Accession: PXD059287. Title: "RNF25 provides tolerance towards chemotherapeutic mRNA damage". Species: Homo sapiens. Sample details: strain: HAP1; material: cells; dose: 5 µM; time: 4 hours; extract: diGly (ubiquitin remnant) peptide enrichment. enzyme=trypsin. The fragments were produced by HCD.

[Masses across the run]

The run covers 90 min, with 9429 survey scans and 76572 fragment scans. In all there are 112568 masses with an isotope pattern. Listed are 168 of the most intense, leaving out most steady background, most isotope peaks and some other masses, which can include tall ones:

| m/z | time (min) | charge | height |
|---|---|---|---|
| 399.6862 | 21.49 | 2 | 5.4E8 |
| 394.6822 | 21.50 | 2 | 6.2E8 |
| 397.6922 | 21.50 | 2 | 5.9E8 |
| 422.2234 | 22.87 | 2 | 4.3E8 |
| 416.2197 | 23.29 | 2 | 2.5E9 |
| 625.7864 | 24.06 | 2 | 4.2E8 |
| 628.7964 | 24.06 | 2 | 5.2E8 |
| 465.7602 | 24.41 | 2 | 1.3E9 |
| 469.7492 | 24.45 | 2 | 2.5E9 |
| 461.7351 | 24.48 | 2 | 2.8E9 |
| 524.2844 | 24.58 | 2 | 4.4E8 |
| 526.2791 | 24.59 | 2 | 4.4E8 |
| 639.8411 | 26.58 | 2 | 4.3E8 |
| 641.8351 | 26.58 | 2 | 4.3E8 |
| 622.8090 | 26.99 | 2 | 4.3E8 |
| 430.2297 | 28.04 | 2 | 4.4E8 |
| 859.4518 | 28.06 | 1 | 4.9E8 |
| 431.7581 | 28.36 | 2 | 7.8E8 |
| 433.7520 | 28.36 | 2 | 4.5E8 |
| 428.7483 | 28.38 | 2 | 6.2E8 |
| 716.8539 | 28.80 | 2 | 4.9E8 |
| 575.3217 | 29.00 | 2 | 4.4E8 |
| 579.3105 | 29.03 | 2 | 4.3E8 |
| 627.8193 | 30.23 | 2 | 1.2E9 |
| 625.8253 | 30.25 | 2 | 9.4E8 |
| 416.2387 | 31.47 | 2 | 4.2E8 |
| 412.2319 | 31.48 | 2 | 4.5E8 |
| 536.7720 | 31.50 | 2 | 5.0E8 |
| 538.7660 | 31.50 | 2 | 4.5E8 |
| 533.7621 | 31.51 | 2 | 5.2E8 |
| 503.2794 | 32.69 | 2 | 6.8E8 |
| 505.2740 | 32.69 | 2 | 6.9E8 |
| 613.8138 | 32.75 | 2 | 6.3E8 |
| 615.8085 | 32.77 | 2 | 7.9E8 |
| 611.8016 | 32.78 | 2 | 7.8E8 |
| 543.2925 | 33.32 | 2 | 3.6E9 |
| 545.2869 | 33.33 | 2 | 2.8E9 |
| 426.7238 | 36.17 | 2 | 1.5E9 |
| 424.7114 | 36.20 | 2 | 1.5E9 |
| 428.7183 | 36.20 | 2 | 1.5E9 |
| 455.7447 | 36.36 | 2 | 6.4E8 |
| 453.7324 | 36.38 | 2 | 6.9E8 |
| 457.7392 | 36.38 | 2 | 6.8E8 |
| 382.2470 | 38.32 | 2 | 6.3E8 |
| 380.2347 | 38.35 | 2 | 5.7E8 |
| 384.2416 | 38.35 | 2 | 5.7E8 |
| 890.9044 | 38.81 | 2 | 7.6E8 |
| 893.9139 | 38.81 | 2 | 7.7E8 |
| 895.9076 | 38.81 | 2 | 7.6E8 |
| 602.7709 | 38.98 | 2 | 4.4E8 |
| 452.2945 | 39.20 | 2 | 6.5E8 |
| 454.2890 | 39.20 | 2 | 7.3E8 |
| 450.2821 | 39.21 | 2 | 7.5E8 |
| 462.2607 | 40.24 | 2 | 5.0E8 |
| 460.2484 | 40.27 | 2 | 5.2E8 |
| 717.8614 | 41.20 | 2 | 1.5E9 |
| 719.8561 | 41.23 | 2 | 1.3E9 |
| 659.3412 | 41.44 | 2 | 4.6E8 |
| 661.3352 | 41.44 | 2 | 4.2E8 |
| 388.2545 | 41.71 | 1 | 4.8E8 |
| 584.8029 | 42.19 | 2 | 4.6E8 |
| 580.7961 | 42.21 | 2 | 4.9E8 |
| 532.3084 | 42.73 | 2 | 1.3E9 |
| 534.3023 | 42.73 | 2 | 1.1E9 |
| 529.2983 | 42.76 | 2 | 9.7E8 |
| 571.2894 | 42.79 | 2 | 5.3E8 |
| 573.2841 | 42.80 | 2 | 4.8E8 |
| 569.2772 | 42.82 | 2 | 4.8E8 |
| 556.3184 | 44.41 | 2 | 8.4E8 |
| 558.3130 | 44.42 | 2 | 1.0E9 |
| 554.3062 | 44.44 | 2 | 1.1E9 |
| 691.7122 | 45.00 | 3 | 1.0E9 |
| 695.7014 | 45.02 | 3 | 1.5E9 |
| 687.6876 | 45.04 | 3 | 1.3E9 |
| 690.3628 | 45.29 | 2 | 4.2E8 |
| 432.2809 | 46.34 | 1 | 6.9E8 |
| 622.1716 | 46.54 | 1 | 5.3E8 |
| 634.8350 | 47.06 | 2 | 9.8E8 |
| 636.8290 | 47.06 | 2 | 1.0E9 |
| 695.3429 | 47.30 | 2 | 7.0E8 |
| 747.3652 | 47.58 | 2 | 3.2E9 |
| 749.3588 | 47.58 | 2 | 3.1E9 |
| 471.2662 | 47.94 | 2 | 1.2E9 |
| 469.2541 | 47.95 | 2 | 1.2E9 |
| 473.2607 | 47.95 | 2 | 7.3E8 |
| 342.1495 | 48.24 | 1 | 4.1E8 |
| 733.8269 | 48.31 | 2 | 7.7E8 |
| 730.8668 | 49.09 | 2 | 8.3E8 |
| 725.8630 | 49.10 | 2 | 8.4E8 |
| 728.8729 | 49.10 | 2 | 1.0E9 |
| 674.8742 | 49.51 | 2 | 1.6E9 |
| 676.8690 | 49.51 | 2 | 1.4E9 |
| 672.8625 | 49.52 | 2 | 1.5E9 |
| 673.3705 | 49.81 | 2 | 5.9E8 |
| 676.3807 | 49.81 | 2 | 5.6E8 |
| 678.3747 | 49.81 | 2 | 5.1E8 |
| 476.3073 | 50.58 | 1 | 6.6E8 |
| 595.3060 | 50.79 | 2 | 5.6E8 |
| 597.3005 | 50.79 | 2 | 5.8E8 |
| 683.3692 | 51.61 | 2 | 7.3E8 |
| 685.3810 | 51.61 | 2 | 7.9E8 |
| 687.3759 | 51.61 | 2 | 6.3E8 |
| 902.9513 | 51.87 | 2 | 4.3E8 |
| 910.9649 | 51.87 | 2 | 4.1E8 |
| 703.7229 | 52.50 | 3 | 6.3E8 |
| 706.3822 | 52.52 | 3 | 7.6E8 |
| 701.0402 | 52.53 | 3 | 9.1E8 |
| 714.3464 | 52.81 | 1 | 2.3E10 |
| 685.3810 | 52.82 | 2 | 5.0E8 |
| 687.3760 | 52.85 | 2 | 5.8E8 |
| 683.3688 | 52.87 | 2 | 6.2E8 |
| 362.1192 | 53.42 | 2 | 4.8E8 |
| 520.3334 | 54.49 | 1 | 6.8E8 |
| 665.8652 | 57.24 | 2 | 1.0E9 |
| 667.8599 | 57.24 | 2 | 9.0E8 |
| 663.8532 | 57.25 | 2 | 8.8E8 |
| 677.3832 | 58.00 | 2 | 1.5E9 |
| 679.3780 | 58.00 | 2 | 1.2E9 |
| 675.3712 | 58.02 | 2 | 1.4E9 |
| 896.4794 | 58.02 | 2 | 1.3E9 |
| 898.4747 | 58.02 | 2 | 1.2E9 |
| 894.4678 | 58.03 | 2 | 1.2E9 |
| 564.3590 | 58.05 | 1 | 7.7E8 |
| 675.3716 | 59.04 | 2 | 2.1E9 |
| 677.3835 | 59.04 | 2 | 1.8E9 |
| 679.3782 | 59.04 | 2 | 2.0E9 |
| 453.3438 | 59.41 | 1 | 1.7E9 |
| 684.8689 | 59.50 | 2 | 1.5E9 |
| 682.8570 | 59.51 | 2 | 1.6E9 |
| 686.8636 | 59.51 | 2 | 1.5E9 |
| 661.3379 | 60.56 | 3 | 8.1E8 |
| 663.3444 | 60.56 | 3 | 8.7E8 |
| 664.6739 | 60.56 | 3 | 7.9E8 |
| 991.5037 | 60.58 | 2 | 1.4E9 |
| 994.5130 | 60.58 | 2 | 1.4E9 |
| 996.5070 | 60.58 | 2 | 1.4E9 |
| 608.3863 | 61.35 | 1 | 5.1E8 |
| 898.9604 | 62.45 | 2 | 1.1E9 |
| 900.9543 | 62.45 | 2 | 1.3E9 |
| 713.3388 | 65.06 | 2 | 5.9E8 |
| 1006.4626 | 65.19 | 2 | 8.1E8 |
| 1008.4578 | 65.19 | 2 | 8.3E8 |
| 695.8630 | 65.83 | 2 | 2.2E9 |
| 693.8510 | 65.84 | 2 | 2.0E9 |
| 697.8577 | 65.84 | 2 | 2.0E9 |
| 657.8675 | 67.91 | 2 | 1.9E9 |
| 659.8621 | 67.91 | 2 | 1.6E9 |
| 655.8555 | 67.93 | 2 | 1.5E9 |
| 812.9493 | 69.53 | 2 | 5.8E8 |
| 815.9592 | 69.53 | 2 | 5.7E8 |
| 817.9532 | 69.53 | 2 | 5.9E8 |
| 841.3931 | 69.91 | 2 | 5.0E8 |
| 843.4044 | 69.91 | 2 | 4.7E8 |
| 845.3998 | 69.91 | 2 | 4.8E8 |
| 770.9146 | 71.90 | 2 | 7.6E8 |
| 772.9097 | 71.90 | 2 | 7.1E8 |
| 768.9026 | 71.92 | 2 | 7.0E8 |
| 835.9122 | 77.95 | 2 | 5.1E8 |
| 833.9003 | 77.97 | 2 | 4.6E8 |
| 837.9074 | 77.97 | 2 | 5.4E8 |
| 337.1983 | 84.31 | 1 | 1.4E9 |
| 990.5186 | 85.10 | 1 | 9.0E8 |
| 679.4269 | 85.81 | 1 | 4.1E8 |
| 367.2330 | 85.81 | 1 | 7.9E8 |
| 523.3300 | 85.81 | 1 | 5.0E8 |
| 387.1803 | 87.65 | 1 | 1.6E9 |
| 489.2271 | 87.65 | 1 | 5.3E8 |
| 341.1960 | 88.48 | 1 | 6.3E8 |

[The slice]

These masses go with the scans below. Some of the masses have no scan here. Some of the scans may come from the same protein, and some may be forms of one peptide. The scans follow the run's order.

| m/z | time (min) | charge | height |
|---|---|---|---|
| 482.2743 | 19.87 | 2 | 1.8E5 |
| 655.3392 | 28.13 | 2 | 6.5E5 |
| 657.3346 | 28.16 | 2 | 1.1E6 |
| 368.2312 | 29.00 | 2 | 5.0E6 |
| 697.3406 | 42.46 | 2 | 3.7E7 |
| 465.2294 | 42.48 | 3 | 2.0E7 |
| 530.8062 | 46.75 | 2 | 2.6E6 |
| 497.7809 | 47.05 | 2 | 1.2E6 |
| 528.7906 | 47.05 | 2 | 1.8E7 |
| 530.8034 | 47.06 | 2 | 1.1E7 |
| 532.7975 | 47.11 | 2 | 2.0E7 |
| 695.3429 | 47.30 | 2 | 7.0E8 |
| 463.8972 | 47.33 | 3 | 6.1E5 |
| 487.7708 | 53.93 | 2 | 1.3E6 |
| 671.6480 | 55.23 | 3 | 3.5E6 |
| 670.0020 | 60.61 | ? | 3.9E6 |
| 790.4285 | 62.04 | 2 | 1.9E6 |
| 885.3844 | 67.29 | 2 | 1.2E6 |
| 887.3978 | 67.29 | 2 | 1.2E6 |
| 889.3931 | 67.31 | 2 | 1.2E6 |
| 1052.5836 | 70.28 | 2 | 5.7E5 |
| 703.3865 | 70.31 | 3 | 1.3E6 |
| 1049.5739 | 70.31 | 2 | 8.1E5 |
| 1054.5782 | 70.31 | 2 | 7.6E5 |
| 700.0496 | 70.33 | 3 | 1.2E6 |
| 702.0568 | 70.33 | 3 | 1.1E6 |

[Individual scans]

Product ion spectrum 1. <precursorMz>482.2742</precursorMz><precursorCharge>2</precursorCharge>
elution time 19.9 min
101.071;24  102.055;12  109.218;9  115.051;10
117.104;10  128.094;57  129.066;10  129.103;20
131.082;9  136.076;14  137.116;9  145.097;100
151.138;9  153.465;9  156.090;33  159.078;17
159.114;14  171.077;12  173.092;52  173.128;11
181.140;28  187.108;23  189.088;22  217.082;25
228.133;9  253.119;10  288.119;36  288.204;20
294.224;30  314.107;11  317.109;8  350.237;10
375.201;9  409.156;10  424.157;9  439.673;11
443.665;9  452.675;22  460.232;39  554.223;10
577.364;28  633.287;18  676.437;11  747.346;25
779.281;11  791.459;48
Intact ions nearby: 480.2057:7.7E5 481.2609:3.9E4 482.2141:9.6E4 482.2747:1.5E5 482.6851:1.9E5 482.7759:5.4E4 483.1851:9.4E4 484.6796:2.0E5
Sequence: TADVVQQAK(+4) [0.99]
Source protein: Testis-expressed protein 9 (TEX9, Q8N6V9)
Fragment matches: imm. Q = 101.071, a2 = 145.097, y1 = 151.138, b2 = 173.092, b3 = 288.119, y3 = 350.237, y5 = 577.364, y6 = 676.437, y7 = 791.459

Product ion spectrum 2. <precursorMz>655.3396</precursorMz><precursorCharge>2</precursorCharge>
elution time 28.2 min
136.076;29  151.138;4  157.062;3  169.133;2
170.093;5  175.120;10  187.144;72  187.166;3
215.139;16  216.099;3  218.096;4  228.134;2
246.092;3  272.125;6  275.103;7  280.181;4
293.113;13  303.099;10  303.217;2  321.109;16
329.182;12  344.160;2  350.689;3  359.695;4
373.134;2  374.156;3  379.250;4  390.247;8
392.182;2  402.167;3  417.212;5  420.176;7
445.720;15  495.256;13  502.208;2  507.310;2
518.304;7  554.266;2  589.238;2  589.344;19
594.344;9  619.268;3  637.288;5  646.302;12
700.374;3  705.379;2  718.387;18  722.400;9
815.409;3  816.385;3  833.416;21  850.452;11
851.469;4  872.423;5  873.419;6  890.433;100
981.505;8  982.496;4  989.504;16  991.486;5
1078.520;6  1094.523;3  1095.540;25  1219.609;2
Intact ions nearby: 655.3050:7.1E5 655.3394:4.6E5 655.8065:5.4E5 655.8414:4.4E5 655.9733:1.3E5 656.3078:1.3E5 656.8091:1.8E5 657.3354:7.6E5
Sequence: TINMQQSQVEK(+4) [0.99]
Source protein: Testis-expressed protein 9 (TEX9, Q8N6V9)
Fragment matches: y1 = 151.138, a2 = 187.144, b2 = 215.139, y2 = 280.181, b3 = 329.182, y3 = 379.250, internal NMQQ = 502.208, y4 = 507.310, y5 = 594.344, y6-NH3 = 705.379, y6 = 722.400, y7 = 850.452, y8 = 981.505, y9-NH3 = 1078.520, y9 = 1095.540

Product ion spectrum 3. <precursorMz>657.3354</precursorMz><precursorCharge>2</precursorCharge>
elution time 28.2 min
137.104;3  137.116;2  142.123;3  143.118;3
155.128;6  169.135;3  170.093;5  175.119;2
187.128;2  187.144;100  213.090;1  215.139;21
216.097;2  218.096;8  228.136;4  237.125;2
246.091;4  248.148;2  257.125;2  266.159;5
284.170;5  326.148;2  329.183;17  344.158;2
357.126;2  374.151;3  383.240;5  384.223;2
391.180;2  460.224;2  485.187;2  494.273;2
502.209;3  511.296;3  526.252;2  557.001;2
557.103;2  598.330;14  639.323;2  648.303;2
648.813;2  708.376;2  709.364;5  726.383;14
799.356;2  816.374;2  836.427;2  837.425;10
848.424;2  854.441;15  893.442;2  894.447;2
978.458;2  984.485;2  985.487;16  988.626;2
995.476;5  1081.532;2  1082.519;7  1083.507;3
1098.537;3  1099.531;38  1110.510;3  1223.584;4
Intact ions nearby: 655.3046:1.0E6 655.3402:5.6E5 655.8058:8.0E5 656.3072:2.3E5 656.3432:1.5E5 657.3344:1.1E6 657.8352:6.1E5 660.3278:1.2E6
Compared with scan 2, the neutral mass is about 3.99 Da heavier. The peaks in common include that scan's b2 and b3. Moved by the same mass: scan 2's y1 to 155.128, y2 to 284.170, y3 to 383.240, y4 to 511.296, y5 to 598.330.
Sequence: TINMQQSQVEK(+8) [0.99]
Source protein: Testis-expressed protein 9 (TEX9, Q8N6V9)
Fragment matches: y1-H2O = 137.116, y1 = 155.128, a2 = 187.144, b2 = 215.139, internal QS = 216.097, internal NM-CO = 218.096, internal IN = 228.136, internal NM = 246.091, internal QQ = 257.125, y2-H2O = 266.159, y2 = 284.170, internal QQS-H2O = 326.148, b3 = 329.183, internal QQS = 344.158, internal NMQ = 374.151, y3 = 383.240, b4 = 460.224, y4-NH3 = 494.273, internal NMQQ = 502.209, y4 = 511.296, y5 = 598.330, y6-H2O = 708.376, y6-NH3 = 709.364, y6 = 726.383, y7-NH3 = 837.425, y7 = 854.441, y8 = 985.487, y9 = 1099.531

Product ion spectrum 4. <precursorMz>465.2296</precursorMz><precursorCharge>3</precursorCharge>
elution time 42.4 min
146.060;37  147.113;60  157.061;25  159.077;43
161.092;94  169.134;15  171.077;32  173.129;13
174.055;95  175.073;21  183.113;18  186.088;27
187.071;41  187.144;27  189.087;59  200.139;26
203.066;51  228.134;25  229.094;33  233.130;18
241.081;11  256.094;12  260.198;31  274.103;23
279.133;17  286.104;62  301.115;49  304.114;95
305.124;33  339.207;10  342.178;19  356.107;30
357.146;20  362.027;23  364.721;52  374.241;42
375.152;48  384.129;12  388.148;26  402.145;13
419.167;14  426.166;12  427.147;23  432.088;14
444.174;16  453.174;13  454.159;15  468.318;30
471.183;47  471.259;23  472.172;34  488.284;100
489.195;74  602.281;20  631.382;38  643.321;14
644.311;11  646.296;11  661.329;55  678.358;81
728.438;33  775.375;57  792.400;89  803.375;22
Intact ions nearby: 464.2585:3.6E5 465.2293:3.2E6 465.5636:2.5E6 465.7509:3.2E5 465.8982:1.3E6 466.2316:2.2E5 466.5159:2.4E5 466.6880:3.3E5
Sequence: TSDANINW(kyn)NNLK [0.90]
Source protein: Serotransferrin (TF, Q29443, Bos taurus), a common contaminant
Fragment matches: y1 = 147.113, internal DA-CO = 159.077, a2 = 161.092, b2-H2O = 171.077, internal SD-CO = 175.073, internal AN = 186.088, internal DA = 187.071, b2 = 189.087, internal NI-CO = 200.139, internal SD = 203.066, internal NI = 228.134, internal NN = 229.094, internal SDA-H2O = 256.094, y2 = 260.198, internal SDA = 274.103, b3-H2O = 286.104, internal DAN = 301.115, b3 = 304.114, internal NW(kyn) = 305.124, internal NIN = 342.178, y3 = 374.241, b4 = 375.152, internal SDAN = 388.148, internal NW(kyn)N = 419.167, b5-H2O = 471.183, y4-NH3 = 471.259, b5-NH3 = 472.172, y4 = 488.284, b5 = 489.195, b6 = 602.281, y5-NH3 = 661.329, y5 = 678.358, y6-NH3 = 775.375, y6 = 792.400

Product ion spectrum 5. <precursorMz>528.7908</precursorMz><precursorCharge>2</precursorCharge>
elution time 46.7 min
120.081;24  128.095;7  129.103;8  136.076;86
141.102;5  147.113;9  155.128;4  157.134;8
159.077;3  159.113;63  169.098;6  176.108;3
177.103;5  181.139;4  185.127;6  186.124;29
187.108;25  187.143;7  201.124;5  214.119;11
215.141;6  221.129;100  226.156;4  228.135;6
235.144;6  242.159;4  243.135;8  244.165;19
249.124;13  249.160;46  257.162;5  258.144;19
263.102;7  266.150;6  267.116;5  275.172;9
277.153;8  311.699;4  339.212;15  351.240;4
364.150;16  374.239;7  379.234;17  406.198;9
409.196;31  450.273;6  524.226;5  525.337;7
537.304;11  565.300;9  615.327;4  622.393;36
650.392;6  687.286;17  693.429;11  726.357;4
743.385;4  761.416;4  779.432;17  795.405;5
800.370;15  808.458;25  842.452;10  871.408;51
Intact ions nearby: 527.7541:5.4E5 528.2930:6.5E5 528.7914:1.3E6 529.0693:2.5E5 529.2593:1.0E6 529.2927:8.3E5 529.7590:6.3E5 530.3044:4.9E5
Sequence: TFDAPPALPK [0.99]
Source protein: Securin (PTTG1, O95997)
Fragment matches: imm. F = 120.081, y1-H2O = 129.103, y1 = 147.113, a2 = 221.129, y2-H2O = 226.156, y2 = 244.165, b2 = 249.124, internal APP = 266.150, y6^2 = 311.699, b3 = 364.150, internal PPAL = 379.234, y5 = 525.337, y6 = 622.393, y7 = 693.429, b8-H2O = 795.405, y8 = 808.458

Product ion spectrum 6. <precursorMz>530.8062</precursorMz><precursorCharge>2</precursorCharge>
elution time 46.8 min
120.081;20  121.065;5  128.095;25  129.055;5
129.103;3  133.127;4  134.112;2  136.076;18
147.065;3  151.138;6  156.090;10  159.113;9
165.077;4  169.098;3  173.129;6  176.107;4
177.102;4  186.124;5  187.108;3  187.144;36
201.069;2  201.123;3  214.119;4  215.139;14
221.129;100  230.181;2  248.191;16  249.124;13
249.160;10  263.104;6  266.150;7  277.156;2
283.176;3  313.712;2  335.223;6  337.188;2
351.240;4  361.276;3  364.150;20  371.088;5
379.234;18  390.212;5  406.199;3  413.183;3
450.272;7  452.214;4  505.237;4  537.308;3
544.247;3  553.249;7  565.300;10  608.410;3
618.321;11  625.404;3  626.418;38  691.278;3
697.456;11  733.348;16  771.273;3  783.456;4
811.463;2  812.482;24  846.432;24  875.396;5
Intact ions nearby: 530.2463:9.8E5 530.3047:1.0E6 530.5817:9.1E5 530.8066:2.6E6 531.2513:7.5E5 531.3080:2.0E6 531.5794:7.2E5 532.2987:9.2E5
Against scan 5, the neutral mass is about 4.03 Da heavier. Recurring here: scan 5's b2 and b3. Moved by the same mass, divided by the ion's charge: scan 5's y1 to 151.138, y2 to 248.191, y6 to 626.418, y6^2 to 313.712, y7 to 697.456.
Sequence: TFDAPPALPK(+4) [0.99]
Source protein: Securin (PTTG1, O95997)
Fragment matches: imm. F = 120.081, y1-H2O = 133.127, y1-NH3 = 134.112, y1 = 151.138, internal AP = 169.098, a2 = 221.129, y2-H2O = 230.181, y2 = 248.191, b2 = 249.124, internal FD = 263.104, internal APP = 266.150, y6^2 = 313.712, internal APPA = 337.188, y3 = 361.276, b3 = 364.150, internal PPAL = 379.234, y6 = 626.418, y7 = 697.456, y8 = 812.482

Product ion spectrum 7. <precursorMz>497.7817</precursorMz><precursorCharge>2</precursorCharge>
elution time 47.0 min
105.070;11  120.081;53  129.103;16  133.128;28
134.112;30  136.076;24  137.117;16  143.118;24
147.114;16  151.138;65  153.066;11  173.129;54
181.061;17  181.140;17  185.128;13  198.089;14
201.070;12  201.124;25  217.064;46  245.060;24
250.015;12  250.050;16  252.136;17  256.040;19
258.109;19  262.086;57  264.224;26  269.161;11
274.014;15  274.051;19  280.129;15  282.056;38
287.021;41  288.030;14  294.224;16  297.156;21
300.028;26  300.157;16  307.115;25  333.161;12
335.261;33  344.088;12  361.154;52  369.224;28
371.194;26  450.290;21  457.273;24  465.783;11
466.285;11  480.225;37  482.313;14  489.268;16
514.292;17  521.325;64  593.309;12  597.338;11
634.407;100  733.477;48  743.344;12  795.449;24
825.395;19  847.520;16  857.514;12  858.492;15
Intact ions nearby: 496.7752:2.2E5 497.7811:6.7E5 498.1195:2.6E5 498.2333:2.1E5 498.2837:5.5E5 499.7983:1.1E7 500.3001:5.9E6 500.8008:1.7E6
Sequence: M(ox)NVLADALK(+4) [0.99]
Source protein: Small ribosomal subunit protein uS8 (RPS15A, P62244)
Fragment matches: y1-H2O = 133.128, y1-NH3 = 134.112, y1 = 151.138, b2-CH4SO = 198.089, b2-NH3 = 245.060, internal ADA = 258.109, b2 = 262.086, y2 = 264.224, b3-CH4SO = 297.156, internal LAD = 300.157, a3 = 333.161, y3 = 335.261, b3 = 361.154, internal LADA = 371.194, y4 = 450.290, prec-CH4SO^2 = 465.783, prec-CH4SO^2 isotope = 466.285, prec-NH3^2 = 489.268, y5 = 521.325, y6 = 634.407, y7 = 733.477, y8 = 847.520

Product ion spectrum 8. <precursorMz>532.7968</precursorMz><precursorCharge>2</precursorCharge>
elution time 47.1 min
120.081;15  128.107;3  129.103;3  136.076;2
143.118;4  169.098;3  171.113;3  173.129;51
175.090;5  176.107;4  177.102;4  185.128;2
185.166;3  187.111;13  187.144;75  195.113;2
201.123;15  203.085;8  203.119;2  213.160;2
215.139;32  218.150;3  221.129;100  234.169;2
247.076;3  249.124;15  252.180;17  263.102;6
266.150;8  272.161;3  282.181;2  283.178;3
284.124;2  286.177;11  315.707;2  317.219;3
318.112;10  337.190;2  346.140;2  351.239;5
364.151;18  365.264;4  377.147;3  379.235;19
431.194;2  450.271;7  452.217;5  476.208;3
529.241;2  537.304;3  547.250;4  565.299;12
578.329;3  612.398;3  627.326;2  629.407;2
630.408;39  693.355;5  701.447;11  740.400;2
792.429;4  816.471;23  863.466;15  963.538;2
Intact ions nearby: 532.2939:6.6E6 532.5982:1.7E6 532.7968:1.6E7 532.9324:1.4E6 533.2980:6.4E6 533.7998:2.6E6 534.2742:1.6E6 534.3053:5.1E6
Relative to scan 5, the neutral mass is about 8.01 Da heavier. Recurring here: scan 5's b2 and b3. Shifted by that mass, divided by the ion's charge: scan 5's y2 to 252.180, y6 to 630.408, y6^2 to 315.707, y7 to 701.447, y8 to 816.471.
Sequence: TFDAPPALPK(+8) [0.99]
Source protein: Securin (PTTG1, O95997)
Fragment matches: imm. F = 120.081, a2 = 221.129, y2-H2O = 234.169, b2 = 249.124, y2 = 252.180, internal APP = 266.150, internal PAL = 282.181, internal DAP = 284.124, y6^2 = 315.707, internal APPA = 337.190, b3-H2O = 346.140, b3 = 364.151, y3 = 365.264, internal PPAL = 379.235, internal FDAP = 431.194, y6 = 630.408, y7 = 701.447, y8 = 816.471, y9 = 963.538

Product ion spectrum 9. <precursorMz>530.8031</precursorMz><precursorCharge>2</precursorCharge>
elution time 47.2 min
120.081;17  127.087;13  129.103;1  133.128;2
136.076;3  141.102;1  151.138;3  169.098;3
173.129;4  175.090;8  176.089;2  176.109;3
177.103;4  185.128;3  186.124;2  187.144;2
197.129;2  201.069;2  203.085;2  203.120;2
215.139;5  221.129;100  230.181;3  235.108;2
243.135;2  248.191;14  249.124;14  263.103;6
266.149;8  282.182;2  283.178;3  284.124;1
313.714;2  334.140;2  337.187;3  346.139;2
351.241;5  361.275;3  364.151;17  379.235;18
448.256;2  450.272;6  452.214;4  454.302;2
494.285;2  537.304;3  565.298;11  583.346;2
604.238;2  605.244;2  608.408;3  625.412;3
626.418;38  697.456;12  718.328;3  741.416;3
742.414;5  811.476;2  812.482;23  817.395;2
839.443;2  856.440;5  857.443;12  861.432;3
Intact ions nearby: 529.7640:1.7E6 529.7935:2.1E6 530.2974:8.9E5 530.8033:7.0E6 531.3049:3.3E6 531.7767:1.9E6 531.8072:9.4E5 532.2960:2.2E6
The same precursor as scan 6 and at about the same time. The peaks in common include scan 6's b3, y1, y2, y3, y6, y6^2, y7 and y8.
Sequence: TFDAPPALPK(+4) [0.99]
Source protein: Securin (PTTG1, O95997)
Fragment matches: imm. F = 120.081, y1-H2O = 133.128, internal AP-CO = 141.102, y1 = 151.138, internal AP = 169.098, internal AL = 185.128, a2 = 221.129, y2-H2O = 230.181, internal FD-CO = 235.108, y2 = 248.191, b2 = 249.124, internal FD = 263.103, internal APP = 266.149, internal PAL = 282.182, internal DAP = 284.124, y6^2 = 313.714, internal FDA = 334.140, internal APPA = 337.187, b3-H2O = 346.139, y3 = 361.275, b3 = 364.151, internal PPAL = 379.235, y6 = 626.418, y7 = 697.456, y8 = 812.482

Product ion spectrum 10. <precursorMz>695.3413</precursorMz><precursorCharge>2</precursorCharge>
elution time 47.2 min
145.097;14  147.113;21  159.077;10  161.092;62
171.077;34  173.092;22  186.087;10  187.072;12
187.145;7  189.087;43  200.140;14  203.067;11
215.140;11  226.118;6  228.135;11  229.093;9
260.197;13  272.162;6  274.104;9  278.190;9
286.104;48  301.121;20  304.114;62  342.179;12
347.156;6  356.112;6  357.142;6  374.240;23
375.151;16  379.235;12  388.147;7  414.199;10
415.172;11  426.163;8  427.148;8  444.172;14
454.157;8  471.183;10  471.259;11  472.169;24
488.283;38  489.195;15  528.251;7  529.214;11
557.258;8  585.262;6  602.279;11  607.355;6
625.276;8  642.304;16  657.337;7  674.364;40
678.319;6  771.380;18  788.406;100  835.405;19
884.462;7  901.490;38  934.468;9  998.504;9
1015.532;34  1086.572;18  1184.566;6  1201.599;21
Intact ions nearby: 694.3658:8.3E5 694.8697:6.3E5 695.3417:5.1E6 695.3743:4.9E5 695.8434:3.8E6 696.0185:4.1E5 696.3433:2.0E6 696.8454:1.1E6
Relative to scan 4, the neutral mass is about 4.00 Da lighter. Recurring here: scan 4's b3, b4, b5, b6, y1, y2, y3 and y4. Moved by the same mass: that scan's y5 to 674.364, y6 to 788.406.
Sequence: TSDANINWNNLK [0.99]
Source protein: Serotransferrin (TF, Q29443, Bos taurus), a common contaminant
Fragment matches: y1 = 147.113, internal DA-CO = 159.077, a2 = 161.092, b2-H2O = 171.077, internal AN = 186.087, internal DA = 187.072, b2 = 189.087, internal NI-CO = 200.140, internal SD = 203.067, internal NI = 228.135, internal NN = 229.093, y2 = 260.197, internal SDA = 274.104, b3-H2O = 286.104, b3 = 304.114, internal NIN = 342.179, a4 = 347.156, b4-H2O = 357.142, y3 = 374.240, b4 = 375.151, internal SDAN = 388.147, internal DANI = 414.199, internal NWN = 415.172, b5-H2O = 471.183, y4-NH3 = 471.259, b5-NH3 = 472.169, y4 = 488.283, b5 = 489.195, internal NWNN = 529.214, b6 = 602.279, y5-NH3 = 657.337, y5 = 674.364, y6-NH3 = 771.380, y6 = 788.406, y7-NH3 = 884.462, y7 = 901.490, y8-NH3 = 998.504, y8 = 1015.532, y9 = 1086.572, y10-NH3 = 1184.566, y10 = 1201.599

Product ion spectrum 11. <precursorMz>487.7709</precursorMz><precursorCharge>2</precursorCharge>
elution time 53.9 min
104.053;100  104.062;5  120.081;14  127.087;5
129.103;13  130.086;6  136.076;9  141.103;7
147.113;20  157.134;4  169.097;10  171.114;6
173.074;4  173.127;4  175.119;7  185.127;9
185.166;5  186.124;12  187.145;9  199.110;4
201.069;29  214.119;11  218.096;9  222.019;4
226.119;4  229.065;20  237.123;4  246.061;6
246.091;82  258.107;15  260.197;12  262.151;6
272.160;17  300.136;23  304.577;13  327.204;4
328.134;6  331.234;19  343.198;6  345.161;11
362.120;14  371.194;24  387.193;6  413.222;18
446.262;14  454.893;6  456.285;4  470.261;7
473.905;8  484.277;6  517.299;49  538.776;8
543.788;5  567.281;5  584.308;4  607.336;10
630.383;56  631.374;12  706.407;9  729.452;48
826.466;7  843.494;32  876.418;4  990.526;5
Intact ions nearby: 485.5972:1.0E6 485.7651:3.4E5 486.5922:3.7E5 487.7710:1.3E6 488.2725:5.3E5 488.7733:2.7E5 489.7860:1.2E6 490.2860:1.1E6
Sequence: MNVLADALK [0.99]
Source protein: Small ribosomal subunit protein uS8 (RPS15A, P62244)
Fragment matches: imm. M = 104.053, y1-H2O = 129.103, y1-NH3 = 130.086, y1 = 147.113, internal LA-CO = 157.134, internal LA = 185.127, internal NV-CO = 186.124, internal NV = 214.119, a2 = 218.096, b2-NH3 = 229.065, b2 = 246.091, internal ADA = 258.107, y2 = 260.197, internal NVL = 327.204, b3-NH3 = 328.134, y3 = 331.234, b3 = 345.161, internal LADA = 371.194, y4 = 446.262, y5 = 517.299, y6 = 630.383, y7 = 729.452, y8-NH3 = 826.466, y8 = 843.494

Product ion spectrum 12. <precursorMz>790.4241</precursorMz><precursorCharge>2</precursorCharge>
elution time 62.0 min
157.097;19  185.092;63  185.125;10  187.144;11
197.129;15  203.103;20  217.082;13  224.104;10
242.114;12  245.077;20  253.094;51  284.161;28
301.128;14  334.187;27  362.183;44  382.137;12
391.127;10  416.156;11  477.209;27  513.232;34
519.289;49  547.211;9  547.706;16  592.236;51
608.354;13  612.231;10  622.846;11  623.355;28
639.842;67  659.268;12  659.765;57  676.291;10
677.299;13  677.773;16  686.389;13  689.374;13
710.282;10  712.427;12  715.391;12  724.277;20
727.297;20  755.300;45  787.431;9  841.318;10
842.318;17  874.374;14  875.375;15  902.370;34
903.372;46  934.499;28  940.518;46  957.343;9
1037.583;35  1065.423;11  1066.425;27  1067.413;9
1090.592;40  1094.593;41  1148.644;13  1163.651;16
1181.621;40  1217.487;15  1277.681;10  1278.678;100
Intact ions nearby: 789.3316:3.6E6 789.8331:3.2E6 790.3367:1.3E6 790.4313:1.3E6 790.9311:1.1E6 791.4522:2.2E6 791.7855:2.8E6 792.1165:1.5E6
Sequence: TTVPSGPPMTAILER(+10) [0.99]
Source protein: Myotubularin-related protein 5 (SBF1, O95248)
Fragment matches: b2-H2O = 185.092, b2 = 203.103, internal PSG-H2O = 224.104, internal PSG = 242.114, b3-H2O = 284.161, y9^2 = 519.289, y12^2 = 639.842, y13^2 = 689.374, y6 = 712.427, y8 = 940.518, y10 = 1094.593, y11 = 1181.621, y12 = 1278.678

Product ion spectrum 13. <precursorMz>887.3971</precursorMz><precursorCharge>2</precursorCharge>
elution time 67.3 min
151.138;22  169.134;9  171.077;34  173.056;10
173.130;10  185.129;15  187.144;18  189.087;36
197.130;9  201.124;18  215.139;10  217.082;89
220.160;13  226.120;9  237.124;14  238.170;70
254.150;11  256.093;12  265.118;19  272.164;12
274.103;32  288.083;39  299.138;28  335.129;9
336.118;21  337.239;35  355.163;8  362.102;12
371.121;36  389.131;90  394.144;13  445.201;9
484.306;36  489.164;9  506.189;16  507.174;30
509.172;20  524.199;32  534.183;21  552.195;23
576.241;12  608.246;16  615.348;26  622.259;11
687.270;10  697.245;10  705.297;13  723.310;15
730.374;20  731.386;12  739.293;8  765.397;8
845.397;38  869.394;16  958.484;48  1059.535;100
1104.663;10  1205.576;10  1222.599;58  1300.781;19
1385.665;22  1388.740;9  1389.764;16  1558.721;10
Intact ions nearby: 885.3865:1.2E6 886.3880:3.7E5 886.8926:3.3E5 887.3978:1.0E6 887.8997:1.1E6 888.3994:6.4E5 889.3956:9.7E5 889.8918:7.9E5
Sequence: TDGDYYTLDDMFVSK(+4) [0.99]
Source protein: CWF19-like protein 2 (CWF19L2, Q2TBE0)
Fragment matches: y1 = 151.138, internal DG = 173.056, internal TL-CO = 187.144, a2 = 189.087, internal TL-H2O = 197.130, internal TL = 215.139, b2 = 217.082, y2-H2O = 220.160, internal YT-CO = 237.124, y2 = 238.170, b3-H2O = 256.093, internal YT = 265.118, b3 = 274.103, internal DGD = 288.083, internal GDY = 336.118, y3 = 337.239, internal DDM = 362.102, b4-H2O = 371.121, b4 = 389.131, internal DMF = 394.144, y4 = 484.306, internal DDMF = 509.172, a5 = 524.199, b5-H2O = 534.183, b5 = 552.195, y5 = 615.348, b6-H2O = 697.245, y6 = 730.374, y7 = 845.397, y8 = 958.484, y9 = 1059.535, y10-NH3 = 1205.576, y10 = 1222.599, y11 = 1385.665

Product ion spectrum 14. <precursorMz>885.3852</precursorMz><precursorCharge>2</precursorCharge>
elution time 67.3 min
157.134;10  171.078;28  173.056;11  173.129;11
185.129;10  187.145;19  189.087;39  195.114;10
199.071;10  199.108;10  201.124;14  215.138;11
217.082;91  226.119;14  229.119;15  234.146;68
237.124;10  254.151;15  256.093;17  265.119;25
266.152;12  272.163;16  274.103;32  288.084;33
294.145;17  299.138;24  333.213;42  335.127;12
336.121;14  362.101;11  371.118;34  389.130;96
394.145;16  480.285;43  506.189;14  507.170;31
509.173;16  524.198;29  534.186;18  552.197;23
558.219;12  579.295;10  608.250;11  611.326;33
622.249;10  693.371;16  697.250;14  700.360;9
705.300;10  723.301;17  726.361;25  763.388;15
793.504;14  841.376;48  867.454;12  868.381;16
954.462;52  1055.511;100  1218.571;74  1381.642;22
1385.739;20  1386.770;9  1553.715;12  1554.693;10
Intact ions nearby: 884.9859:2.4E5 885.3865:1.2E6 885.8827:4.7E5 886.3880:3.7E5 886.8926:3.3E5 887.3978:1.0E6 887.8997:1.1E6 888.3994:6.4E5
Compared with scan 13, this peptide measures about 4.02 Da lighter. Shared peaks include that scan's b2, b3, b4 and b5. Shifted by that mass: that scan's y2 to 234.146, y3 to 333.213, y4 to 480.285, y5 to 611.326, y6 to 726.361.
Sequence: TDGDYYTLDDMFVSK [0.99]
Source protein: CWF19-like protein 2 (CWF19L2, Q2TBE0)
Fragment matches: internal DG = 173.056, internal TL-CO = 187.145, a2 = 189.087, b2-H2O = 199.071, internal LD-CO = 201.124, internal TL = 215.138, b2 = 217.082, internal LD = 229.119, y2 = 234.146, internal YT-CO = 237.124, b3-H2O = 256.093, internal YT = 265.119, b3 = 274.103, internal DGD = 288.084, y3 = 333.213, internal GDY = 336.121, internal DDM = 362.101, b4-H2O = 371.118, b4 = 389.130, internal DMF = 394.145, y4 = 480.285, internal DDMF = 509.173, a5 = 524.198, b5-H2O = 534.186, b5 = 552.197, y5 = 611.326, b6-H2O = 697.250, y6 = 726.361, y7 = 841.376, y8 = 954.462, y9 = 1055.511, y10 = 1218.571, y11 = 1381.642

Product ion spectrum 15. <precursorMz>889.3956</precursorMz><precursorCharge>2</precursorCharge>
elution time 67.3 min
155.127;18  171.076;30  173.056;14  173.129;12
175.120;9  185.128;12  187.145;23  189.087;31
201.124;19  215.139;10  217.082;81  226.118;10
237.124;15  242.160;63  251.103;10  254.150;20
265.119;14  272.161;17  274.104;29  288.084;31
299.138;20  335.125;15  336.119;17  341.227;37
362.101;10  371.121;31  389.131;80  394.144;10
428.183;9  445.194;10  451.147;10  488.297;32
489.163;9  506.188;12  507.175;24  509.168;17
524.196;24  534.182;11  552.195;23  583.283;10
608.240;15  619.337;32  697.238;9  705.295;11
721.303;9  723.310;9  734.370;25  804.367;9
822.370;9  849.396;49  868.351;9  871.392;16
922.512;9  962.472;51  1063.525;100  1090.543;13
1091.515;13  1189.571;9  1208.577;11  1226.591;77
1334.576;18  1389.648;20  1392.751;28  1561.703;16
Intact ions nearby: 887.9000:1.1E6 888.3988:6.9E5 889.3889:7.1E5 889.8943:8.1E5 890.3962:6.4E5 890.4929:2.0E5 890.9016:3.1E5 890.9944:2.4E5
Against scan 14, the neutral mass is about 8.02 Da heavier. Recurring here: that scan's b2, b3, b4 and b5. Moved by the same mass: scan 14's y2 to 242.160, y3 to 341.227, y4 to 488.297, y5 to 619.337, y6 to 734.370.
Sequence: TDGDYYTLDDMFVSK(+8) [0.99]
Source protein: CWF19-like protein 2 (CWF19L2, Q2TBE0)
Fragment matches: y1 = 155.127, internal DG = 173.056, internal TL-CO = 187.145, a2 = 189.087, internal TL = 215.139, b2 = 217.082, internal YT-CO = 237.124, y2 = 242.160, internal YT = 265.119, b3 = 274.104, internal DGD = 288.084, internal GDY = 336.119, y3 = 341.227, internal DDM = 362.101, b4-H2O = 371.121, b4 = 389.131, internal DMF = 394.144, internal YYT = 428.183, internal TLDD = 445.194, internal DGDY = 451.147, y4 = 488.297, internal DDMF = 509.168, b5-H2O = 534.182, b5 = 552.195, y5 = 619.337, y6 = 734.370, y7 = 849.396, y8 = 962.472, y9 = 1063.525, y10-H2O = 1208.577, y10 = 1226.591, y11 = 1389.648, y13 = 1561.703

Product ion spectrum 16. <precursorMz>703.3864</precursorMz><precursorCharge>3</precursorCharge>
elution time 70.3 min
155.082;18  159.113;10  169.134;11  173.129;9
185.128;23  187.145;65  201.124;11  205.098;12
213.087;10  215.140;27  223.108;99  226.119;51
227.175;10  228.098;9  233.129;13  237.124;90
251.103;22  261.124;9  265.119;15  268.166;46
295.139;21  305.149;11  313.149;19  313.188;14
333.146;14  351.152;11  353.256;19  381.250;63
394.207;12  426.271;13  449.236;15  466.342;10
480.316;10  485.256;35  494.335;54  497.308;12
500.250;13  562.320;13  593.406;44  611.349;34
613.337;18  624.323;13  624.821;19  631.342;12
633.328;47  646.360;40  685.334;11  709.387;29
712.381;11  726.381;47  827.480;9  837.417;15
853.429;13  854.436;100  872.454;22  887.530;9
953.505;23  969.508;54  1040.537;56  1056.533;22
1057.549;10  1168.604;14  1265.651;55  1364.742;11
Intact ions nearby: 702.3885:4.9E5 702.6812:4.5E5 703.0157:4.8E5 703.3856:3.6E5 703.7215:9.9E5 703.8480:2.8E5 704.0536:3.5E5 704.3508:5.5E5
Sequence: SYPGLLIVPQSVQDNALQR(+10) [0.99]
Source protein: Myotubularin-related protein 5 (SBF1, O95248)
Fragment matches: y1 = 185.128, a2 = 223.108, b2 = 251.103, internal PGL = 268.166, internal PQS-H2O = 295.139, internal PQS = 313.149, y2 = 313.188, internal PGLL = 381.250, y3 = 426.271, internal PGLLI = 494.335, y4 = 497.308, b5-H2O = 500.250, internal PGLLIV = 593.406, y5 = 611.349, b6-H2O = 613.337, y11-H2O^2 = 624.323, y11-NH3^2 = 624.821, b6 = 631.342, y11^2 = 633.328, y6 = 726.381, y7-NH3 = 837.417, y7 = 854.436, y8 = 953.505, y9 = 1040.537, y10 = 1168.604, y11 = 1265.651

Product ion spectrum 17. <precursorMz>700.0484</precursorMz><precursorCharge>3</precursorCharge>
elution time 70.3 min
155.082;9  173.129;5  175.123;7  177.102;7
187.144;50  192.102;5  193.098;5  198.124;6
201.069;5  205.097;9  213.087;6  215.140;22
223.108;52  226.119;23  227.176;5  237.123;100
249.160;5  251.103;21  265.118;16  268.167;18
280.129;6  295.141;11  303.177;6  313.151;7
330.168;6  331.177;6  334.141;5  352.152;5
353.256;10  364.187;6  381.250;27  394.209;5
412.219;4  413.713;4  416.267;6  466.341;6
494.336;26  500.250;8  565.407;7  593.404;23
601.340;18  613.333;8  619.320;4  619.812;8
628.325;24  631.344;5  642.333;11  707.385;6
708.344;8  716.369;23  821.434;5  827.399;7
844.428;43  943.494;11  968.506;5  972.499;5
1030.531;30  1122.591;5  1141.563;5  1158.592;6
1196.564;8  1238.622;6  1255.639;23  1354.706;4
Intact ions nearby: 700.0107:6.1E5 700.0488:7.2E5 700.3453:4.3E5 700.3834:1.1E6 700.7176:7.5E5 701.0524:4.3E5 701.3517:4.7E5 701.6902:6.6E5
Against scan 16, this peptide measures about 10.01 Da lighter. Shared peaks include scan 16's b2 and b6. Shifted by that mass: scan 16's y2 to 303.177, y3 to 416.267, y5 to 601.340, y6 to 716.369, y7 to 844.428.
Sequence: SYPGLLIVPQSVQDNALQR [0.99]
Source protein: Myotubularin-related protein 5 (SBF1, O95248)
Fragment matches: a2 = 223.108, b2 = 251.103, internal PGL = 268.167, internal PQS-H2O = 295.141, y2 = 303.177, internal PQS = 313.151, internal PGLL = 381.250, internal VPQS = 412.219, y7-H2O^2 = 413.713, y3 = 416.267, internal PGLLI = 494.336, b5-H2O = 500.250, internal PGLLIV = 593.404, y5 = 601.340, b6-H2O = 613.333, y11-H2O^2 = 619.320, y11-NH3^2 = 619.812, y11^2 = 628.325, b6 = 631.344, y6 = 716.369, y7-NH3 = 827.399, y7 = 844.428, y8 = 943.494, y9 = 1030.531, y10-NH3 = 1141.563, y10 = 1158.592, y11-NH3 = 1238.622, y11 = 1255.639, y12 = 1354.706

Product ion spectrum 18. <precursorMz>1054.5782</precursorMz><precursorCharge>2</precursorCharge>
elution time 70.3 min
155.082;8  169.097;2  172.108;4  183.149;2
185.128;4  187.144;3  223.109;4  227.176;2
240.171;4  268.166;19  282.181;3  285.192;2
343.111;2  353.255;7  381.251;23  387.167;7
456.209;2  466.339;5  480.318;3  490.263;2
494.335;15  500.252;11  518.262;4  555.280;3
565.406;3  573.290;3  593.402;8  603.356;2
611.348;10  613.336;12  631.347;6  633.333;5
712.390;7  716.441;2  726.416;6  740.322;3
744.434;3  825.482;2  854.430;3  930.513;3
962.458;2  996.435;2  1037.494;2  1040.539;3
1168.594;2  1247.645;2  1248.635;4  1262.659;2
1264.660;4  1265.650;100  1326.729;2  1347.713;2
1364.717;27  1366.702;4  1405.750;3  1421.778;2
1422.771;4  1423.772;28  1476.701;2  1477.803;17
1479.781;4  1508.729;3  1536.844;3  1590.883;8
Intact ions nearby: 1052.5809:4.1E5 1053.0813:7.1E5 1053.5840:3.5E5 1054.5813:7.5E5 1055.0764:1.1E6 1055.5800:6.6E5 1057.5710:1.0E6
Same neutral mass as scan 16, in a different charge state and at about the same time. Recurring here: scan 16's b6, y1, y5, y7, y9, y10, y11 and y11^2.
Sequence: SYPGLLIVPQSVQDNALQR(+10) [0.99]
Source protein: Myotubularin-related protein 5 (SBF1, O95248)
Fragment matches: internal PG = 155.082, y1 = 185.128, a2 = 223.109, internal LL = 227.176, internal PGL = 268.166, internal PGLL = 381.251, b4-H2O = 387.167, internal PGLLI = 494.335, b5-H2O = 500.252, b5 = 518.262, internal PGLLIV = 593.402, y5 = 611.348, b6-H2O = 613.336, b6 = 631.347, y11^2 = 633.333, a7 = 716.441, b7-H2O = 726.416, b7 = 744.434, b8-H2O = 825.482, y7 = 854.430, y9 = 1040.539, y10 = 1168.594, y11-H2O = 1247.645, y11-NH3 = 1248.635, y11 = 1265.650, y12 = 1364.717, y13 = 1477.803, b14-H2O = 1479.781, y14 = 1590.883

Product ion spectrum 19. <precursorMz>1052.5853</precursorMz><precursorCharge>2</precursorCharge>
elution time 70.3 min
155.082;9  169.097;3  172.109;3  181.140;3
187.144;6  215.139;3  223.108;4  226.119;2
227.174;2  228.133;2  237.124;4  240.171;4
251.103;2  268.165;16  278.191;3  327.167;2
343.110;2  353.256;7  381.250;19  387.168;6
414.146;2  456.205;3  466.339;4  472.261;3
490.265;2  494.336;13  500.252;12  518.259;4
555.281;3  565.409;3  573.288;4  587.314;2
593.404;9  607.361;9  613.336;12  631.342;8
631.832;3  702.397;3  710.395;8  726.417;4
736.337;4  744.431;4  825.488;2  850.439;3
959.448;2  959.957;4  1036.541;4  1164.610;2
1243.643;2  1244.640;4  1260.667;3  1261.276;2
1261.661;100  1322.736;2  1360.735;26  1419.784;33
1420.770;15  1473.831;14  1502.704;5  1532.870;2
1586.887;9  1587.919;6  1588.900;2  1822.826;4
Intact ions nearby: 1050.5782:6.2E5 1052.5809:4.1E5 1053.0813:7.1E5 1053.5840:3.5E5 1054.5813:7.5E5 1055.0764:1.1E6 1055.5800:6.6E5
Against scan 17, this peptide measures about 6.03 Da heavier. Shared peaks include scan 17's b2 and b6. Shifted by that mass: scan 17's y5 to 607.361, y9 to 1036.541, y10 to 1164.610, y11 to 1261.661, y12 to 1360.735.
Sequence: SYPGLLIVPQSVQDNALQR(+6) [0.99]
Source protein: Myotubularin-related protein 5 (SBF1, O95248)
Fragment matches: internal PG = 155.082, y1 = 181.140, a2 = 223.108, internal PQ = 226.119, internal LL = 227.174, internal VQ = 228.133, b2 = 251.103, internal PGL = 268.165, internal PGLL = 381.250, b4-H2O = 387.168, a5 = 490.265, internal PGLLI = 494.336, b5-H2O = 500.252, b5 = 518.259, internal PGLLIV = 593.404, y5 = 607.361, b6-H2O = 613.336, b6 = 631.342, b7-H2O = 726.417, b7 = 744.431, b8-H2O = 825.488, y7 = 850.439, y9 = 1036.541, y10 = 1164.610, y11-H2O = 1243.643, y11-NH3 = 1244.640, y11 = 1261.661, y12 = 1360.735, y13 = 1473.831, y14 = 1586.887

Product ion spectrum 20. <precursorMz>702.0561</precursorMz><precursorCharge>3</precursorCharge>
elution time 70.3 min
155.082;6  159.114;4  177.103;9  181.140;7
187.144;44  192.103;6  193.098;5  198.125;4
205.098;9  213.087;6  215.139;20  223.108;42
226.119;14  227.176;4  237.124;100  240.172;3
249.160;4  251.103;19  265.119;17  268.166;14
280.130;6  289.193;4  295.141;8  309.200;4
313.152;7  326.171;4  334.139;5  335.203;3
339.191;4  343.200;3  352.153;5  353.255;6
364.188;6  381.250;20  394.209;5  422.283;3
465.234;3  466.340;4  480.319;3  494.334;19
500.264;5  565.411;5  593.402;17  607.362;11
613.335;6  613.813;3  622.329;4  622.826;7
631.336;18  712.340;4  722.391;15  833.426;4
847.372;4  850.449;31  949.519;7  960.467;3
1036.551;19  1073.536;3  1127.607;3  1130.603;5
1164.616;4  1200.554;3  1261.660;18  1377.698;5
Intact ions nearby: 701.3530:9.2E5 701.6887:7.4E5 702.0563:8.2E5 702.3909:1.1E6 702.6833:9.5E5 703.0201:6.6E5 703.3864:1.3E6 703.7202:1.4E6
Same neutral mass as scan 19, in a different charge state and at about the same time. Recurring here: that scan's b2, y1, y5, y7, y9, y10 and y11.
Sequence: SYPGLLIVPQSVQDNALQR(+6) [0.99]
Source protein: Myotubularin-related protein 5 (SBF1, O95248)
Fragment matches: y1 = 181.140, a2 = 223.108, b2 = 251.103, internal PGL = 268.166, internal PQS-H2O = 295.141, y2 = 309.200, internal PQS = 313.152, internal PGLL = 381.250, y3 = 422.283, internal PGLLI = 494.334, internal PGLLIV = 593.402, y5 = 607.362, b6-H2O = 613.335, y11-H2O^2 = 622.329, y11-NH3^2 = 622.826, y6 = 722.391, y7-NH3 = 833.426, y7 = 850.449, y8 = 949.519, y9 = 1036.551, y10 = 1164.616, y11 = 1261.660

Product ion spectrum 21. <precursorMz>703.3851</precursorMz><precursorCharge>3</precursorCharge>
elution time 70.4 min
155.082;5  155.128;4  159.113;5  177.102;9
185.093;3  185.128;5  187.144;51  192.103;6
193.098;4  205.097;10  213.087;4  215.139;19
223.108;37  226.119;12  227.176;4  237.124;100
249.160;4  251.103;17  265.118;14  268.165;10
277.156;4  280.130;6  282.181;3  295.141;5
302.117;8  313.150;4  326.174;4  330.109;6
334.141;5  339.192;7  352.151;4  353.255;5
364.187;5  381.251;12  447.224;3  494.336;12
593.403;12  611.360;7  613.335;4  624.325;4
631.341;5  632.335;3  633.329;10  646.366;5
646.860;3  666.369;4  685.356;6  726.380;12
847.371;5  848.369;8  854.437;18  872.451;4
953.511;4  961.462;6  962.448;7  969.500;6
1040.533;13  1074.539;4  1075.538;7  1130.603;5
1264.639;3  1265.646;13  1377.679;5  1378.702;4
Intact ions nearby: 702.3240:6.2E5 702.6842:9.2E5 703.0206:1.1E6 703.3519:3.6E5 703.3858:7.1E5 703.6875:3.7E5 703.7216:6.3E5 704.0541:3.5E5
Same precursor as scan 16 and at about the same time. Shared peaks include that scan's y1, y5, y6, y7, y8, y9, y11 and y11^2.
Sequence: SYPGLLIVPQSVQDNALQR(+10) [0.99]
Source protein: Myotubularin-related protein 5 (SBF1, O95248)
Fragment matches: y1 = 185.128, a2 = 223.108, y4^2 = 249.160, b2 = 251.103, internal PGL = 268.165, internal PQS-H2O = 295.141, internal PQS = 313.150, internal PGLL = 381.251, internal PGLLI = 494.336, internal PGLLIV = 593.403, y5 = 611.360, b6-H2O = 613.335, y11-H2O^2 = 624.325, b6 = 631.341, y11^2 = 633.329, y6 = 726.380, y7 = 854.437, y8 = 953.511, y9 = 1040.533, y11 = 1265.646

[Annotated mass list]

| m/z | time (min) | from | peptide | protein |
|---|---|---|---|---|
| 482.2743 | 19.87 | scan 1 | TADVVQQAK(+4) | TEX9 |
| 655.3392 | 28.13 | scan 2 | TINMQQSQVEK(+4) | TEX9 |
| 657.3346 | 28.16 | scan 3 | TINMQQSQVEK(+8) | TEX9 |
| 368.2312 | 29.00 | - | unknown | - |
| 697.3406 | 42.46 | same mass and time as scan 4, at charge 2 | TSDANINW(kyn)NNLK | TF of Bos taurus, a contaminant |
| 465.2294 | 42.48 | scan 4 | TSDANINW(kyn)NNLK | TF of Bos taurus, a contaminant |
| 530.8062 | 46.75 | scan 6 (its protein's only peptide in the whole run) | TFDAPPALPK(+4) | PTTG1 (rests on one peptide) |
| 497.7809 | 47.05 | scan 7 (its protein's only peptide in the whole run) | M(ox)NVLADALK(+4) | RPS15A (rests on one peptide) |
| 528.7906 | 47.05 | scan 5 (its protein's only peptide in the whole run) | TFDAPPALPK | PTTG1 (rests on one peptide) |
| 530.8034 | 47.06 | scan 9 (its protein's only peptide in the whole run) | TFDAPPALPK(+4) | PTTG1 (rests on one peptide) |
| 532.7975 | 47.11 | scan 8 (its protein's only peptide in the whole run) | TFDAPPALPK(+8) | PTTG1 (rests on one peptide) |
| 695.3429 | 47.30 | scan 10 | TSDANINWNNLK | TF of Bos taurus, a contaminant |
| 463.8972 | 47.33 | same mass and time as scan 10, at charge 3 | TSDANINWNNLK | TF of Bos taurus, a contaminant |
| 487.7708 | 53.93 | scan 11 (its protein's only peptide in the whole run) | MNVLADALK | RPS15A (rests on one peptide) |
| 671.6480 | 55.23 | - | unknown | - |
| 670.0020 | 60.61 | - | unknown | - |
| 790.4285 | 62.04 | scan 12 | TTVPSGPPMTAILER(+10) | SBF1 |
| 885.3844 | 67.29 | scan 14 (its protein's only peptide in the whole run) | TDGDYYTLDDMFVSK | CWF19L2 (rests on one peptide) |
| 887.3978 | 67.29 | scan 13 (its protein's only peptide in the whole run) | TDGDYYTLDDMFVSK(+4) | CWF19L2 (rests on one peptide) |
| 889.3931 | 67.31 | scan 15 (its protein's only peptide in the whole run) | TDGDYYTLDDMFVSK(+8) | CWF19L2 (rests on one peptide) |
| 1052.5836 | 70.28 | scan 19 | SYPGLLIVPQSVQDNALQR(+6) | SBF1 |
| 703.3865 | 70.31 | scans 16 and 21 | SYPGLLIVPQSVQDNALQR(+10) | SBF1 |
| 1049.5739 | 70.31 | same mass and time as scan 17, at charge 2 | SYPGLLIVPQSVQDNALQR | SBF1 |
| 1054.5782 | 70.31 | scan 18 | SYPGLLIVPQSVQDNALQR(+10) | SBF1 |
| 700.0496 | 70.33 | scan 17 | SYPGLLIVPQSVQDNALQR | SBF1 |
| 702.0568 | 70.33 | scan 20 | SYPGLLIVPQSVQDNALQR(+6) | SBF1 |

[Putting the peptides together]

- Scans 1, 2 and 3: 2 peptides of Testis-expressed protein 9 (TEX9, Q8N6V9). These scans cover residues 50-58 and 242-252 of its 391 residues.
- Scans 12, 16, 17, 18, 19, 20 and 21: 2 peptides of Myotubularin-related protein 5 (SBF1, O95248). These scans cover residues 538-552 and 1165-1183 of its 1868 residues.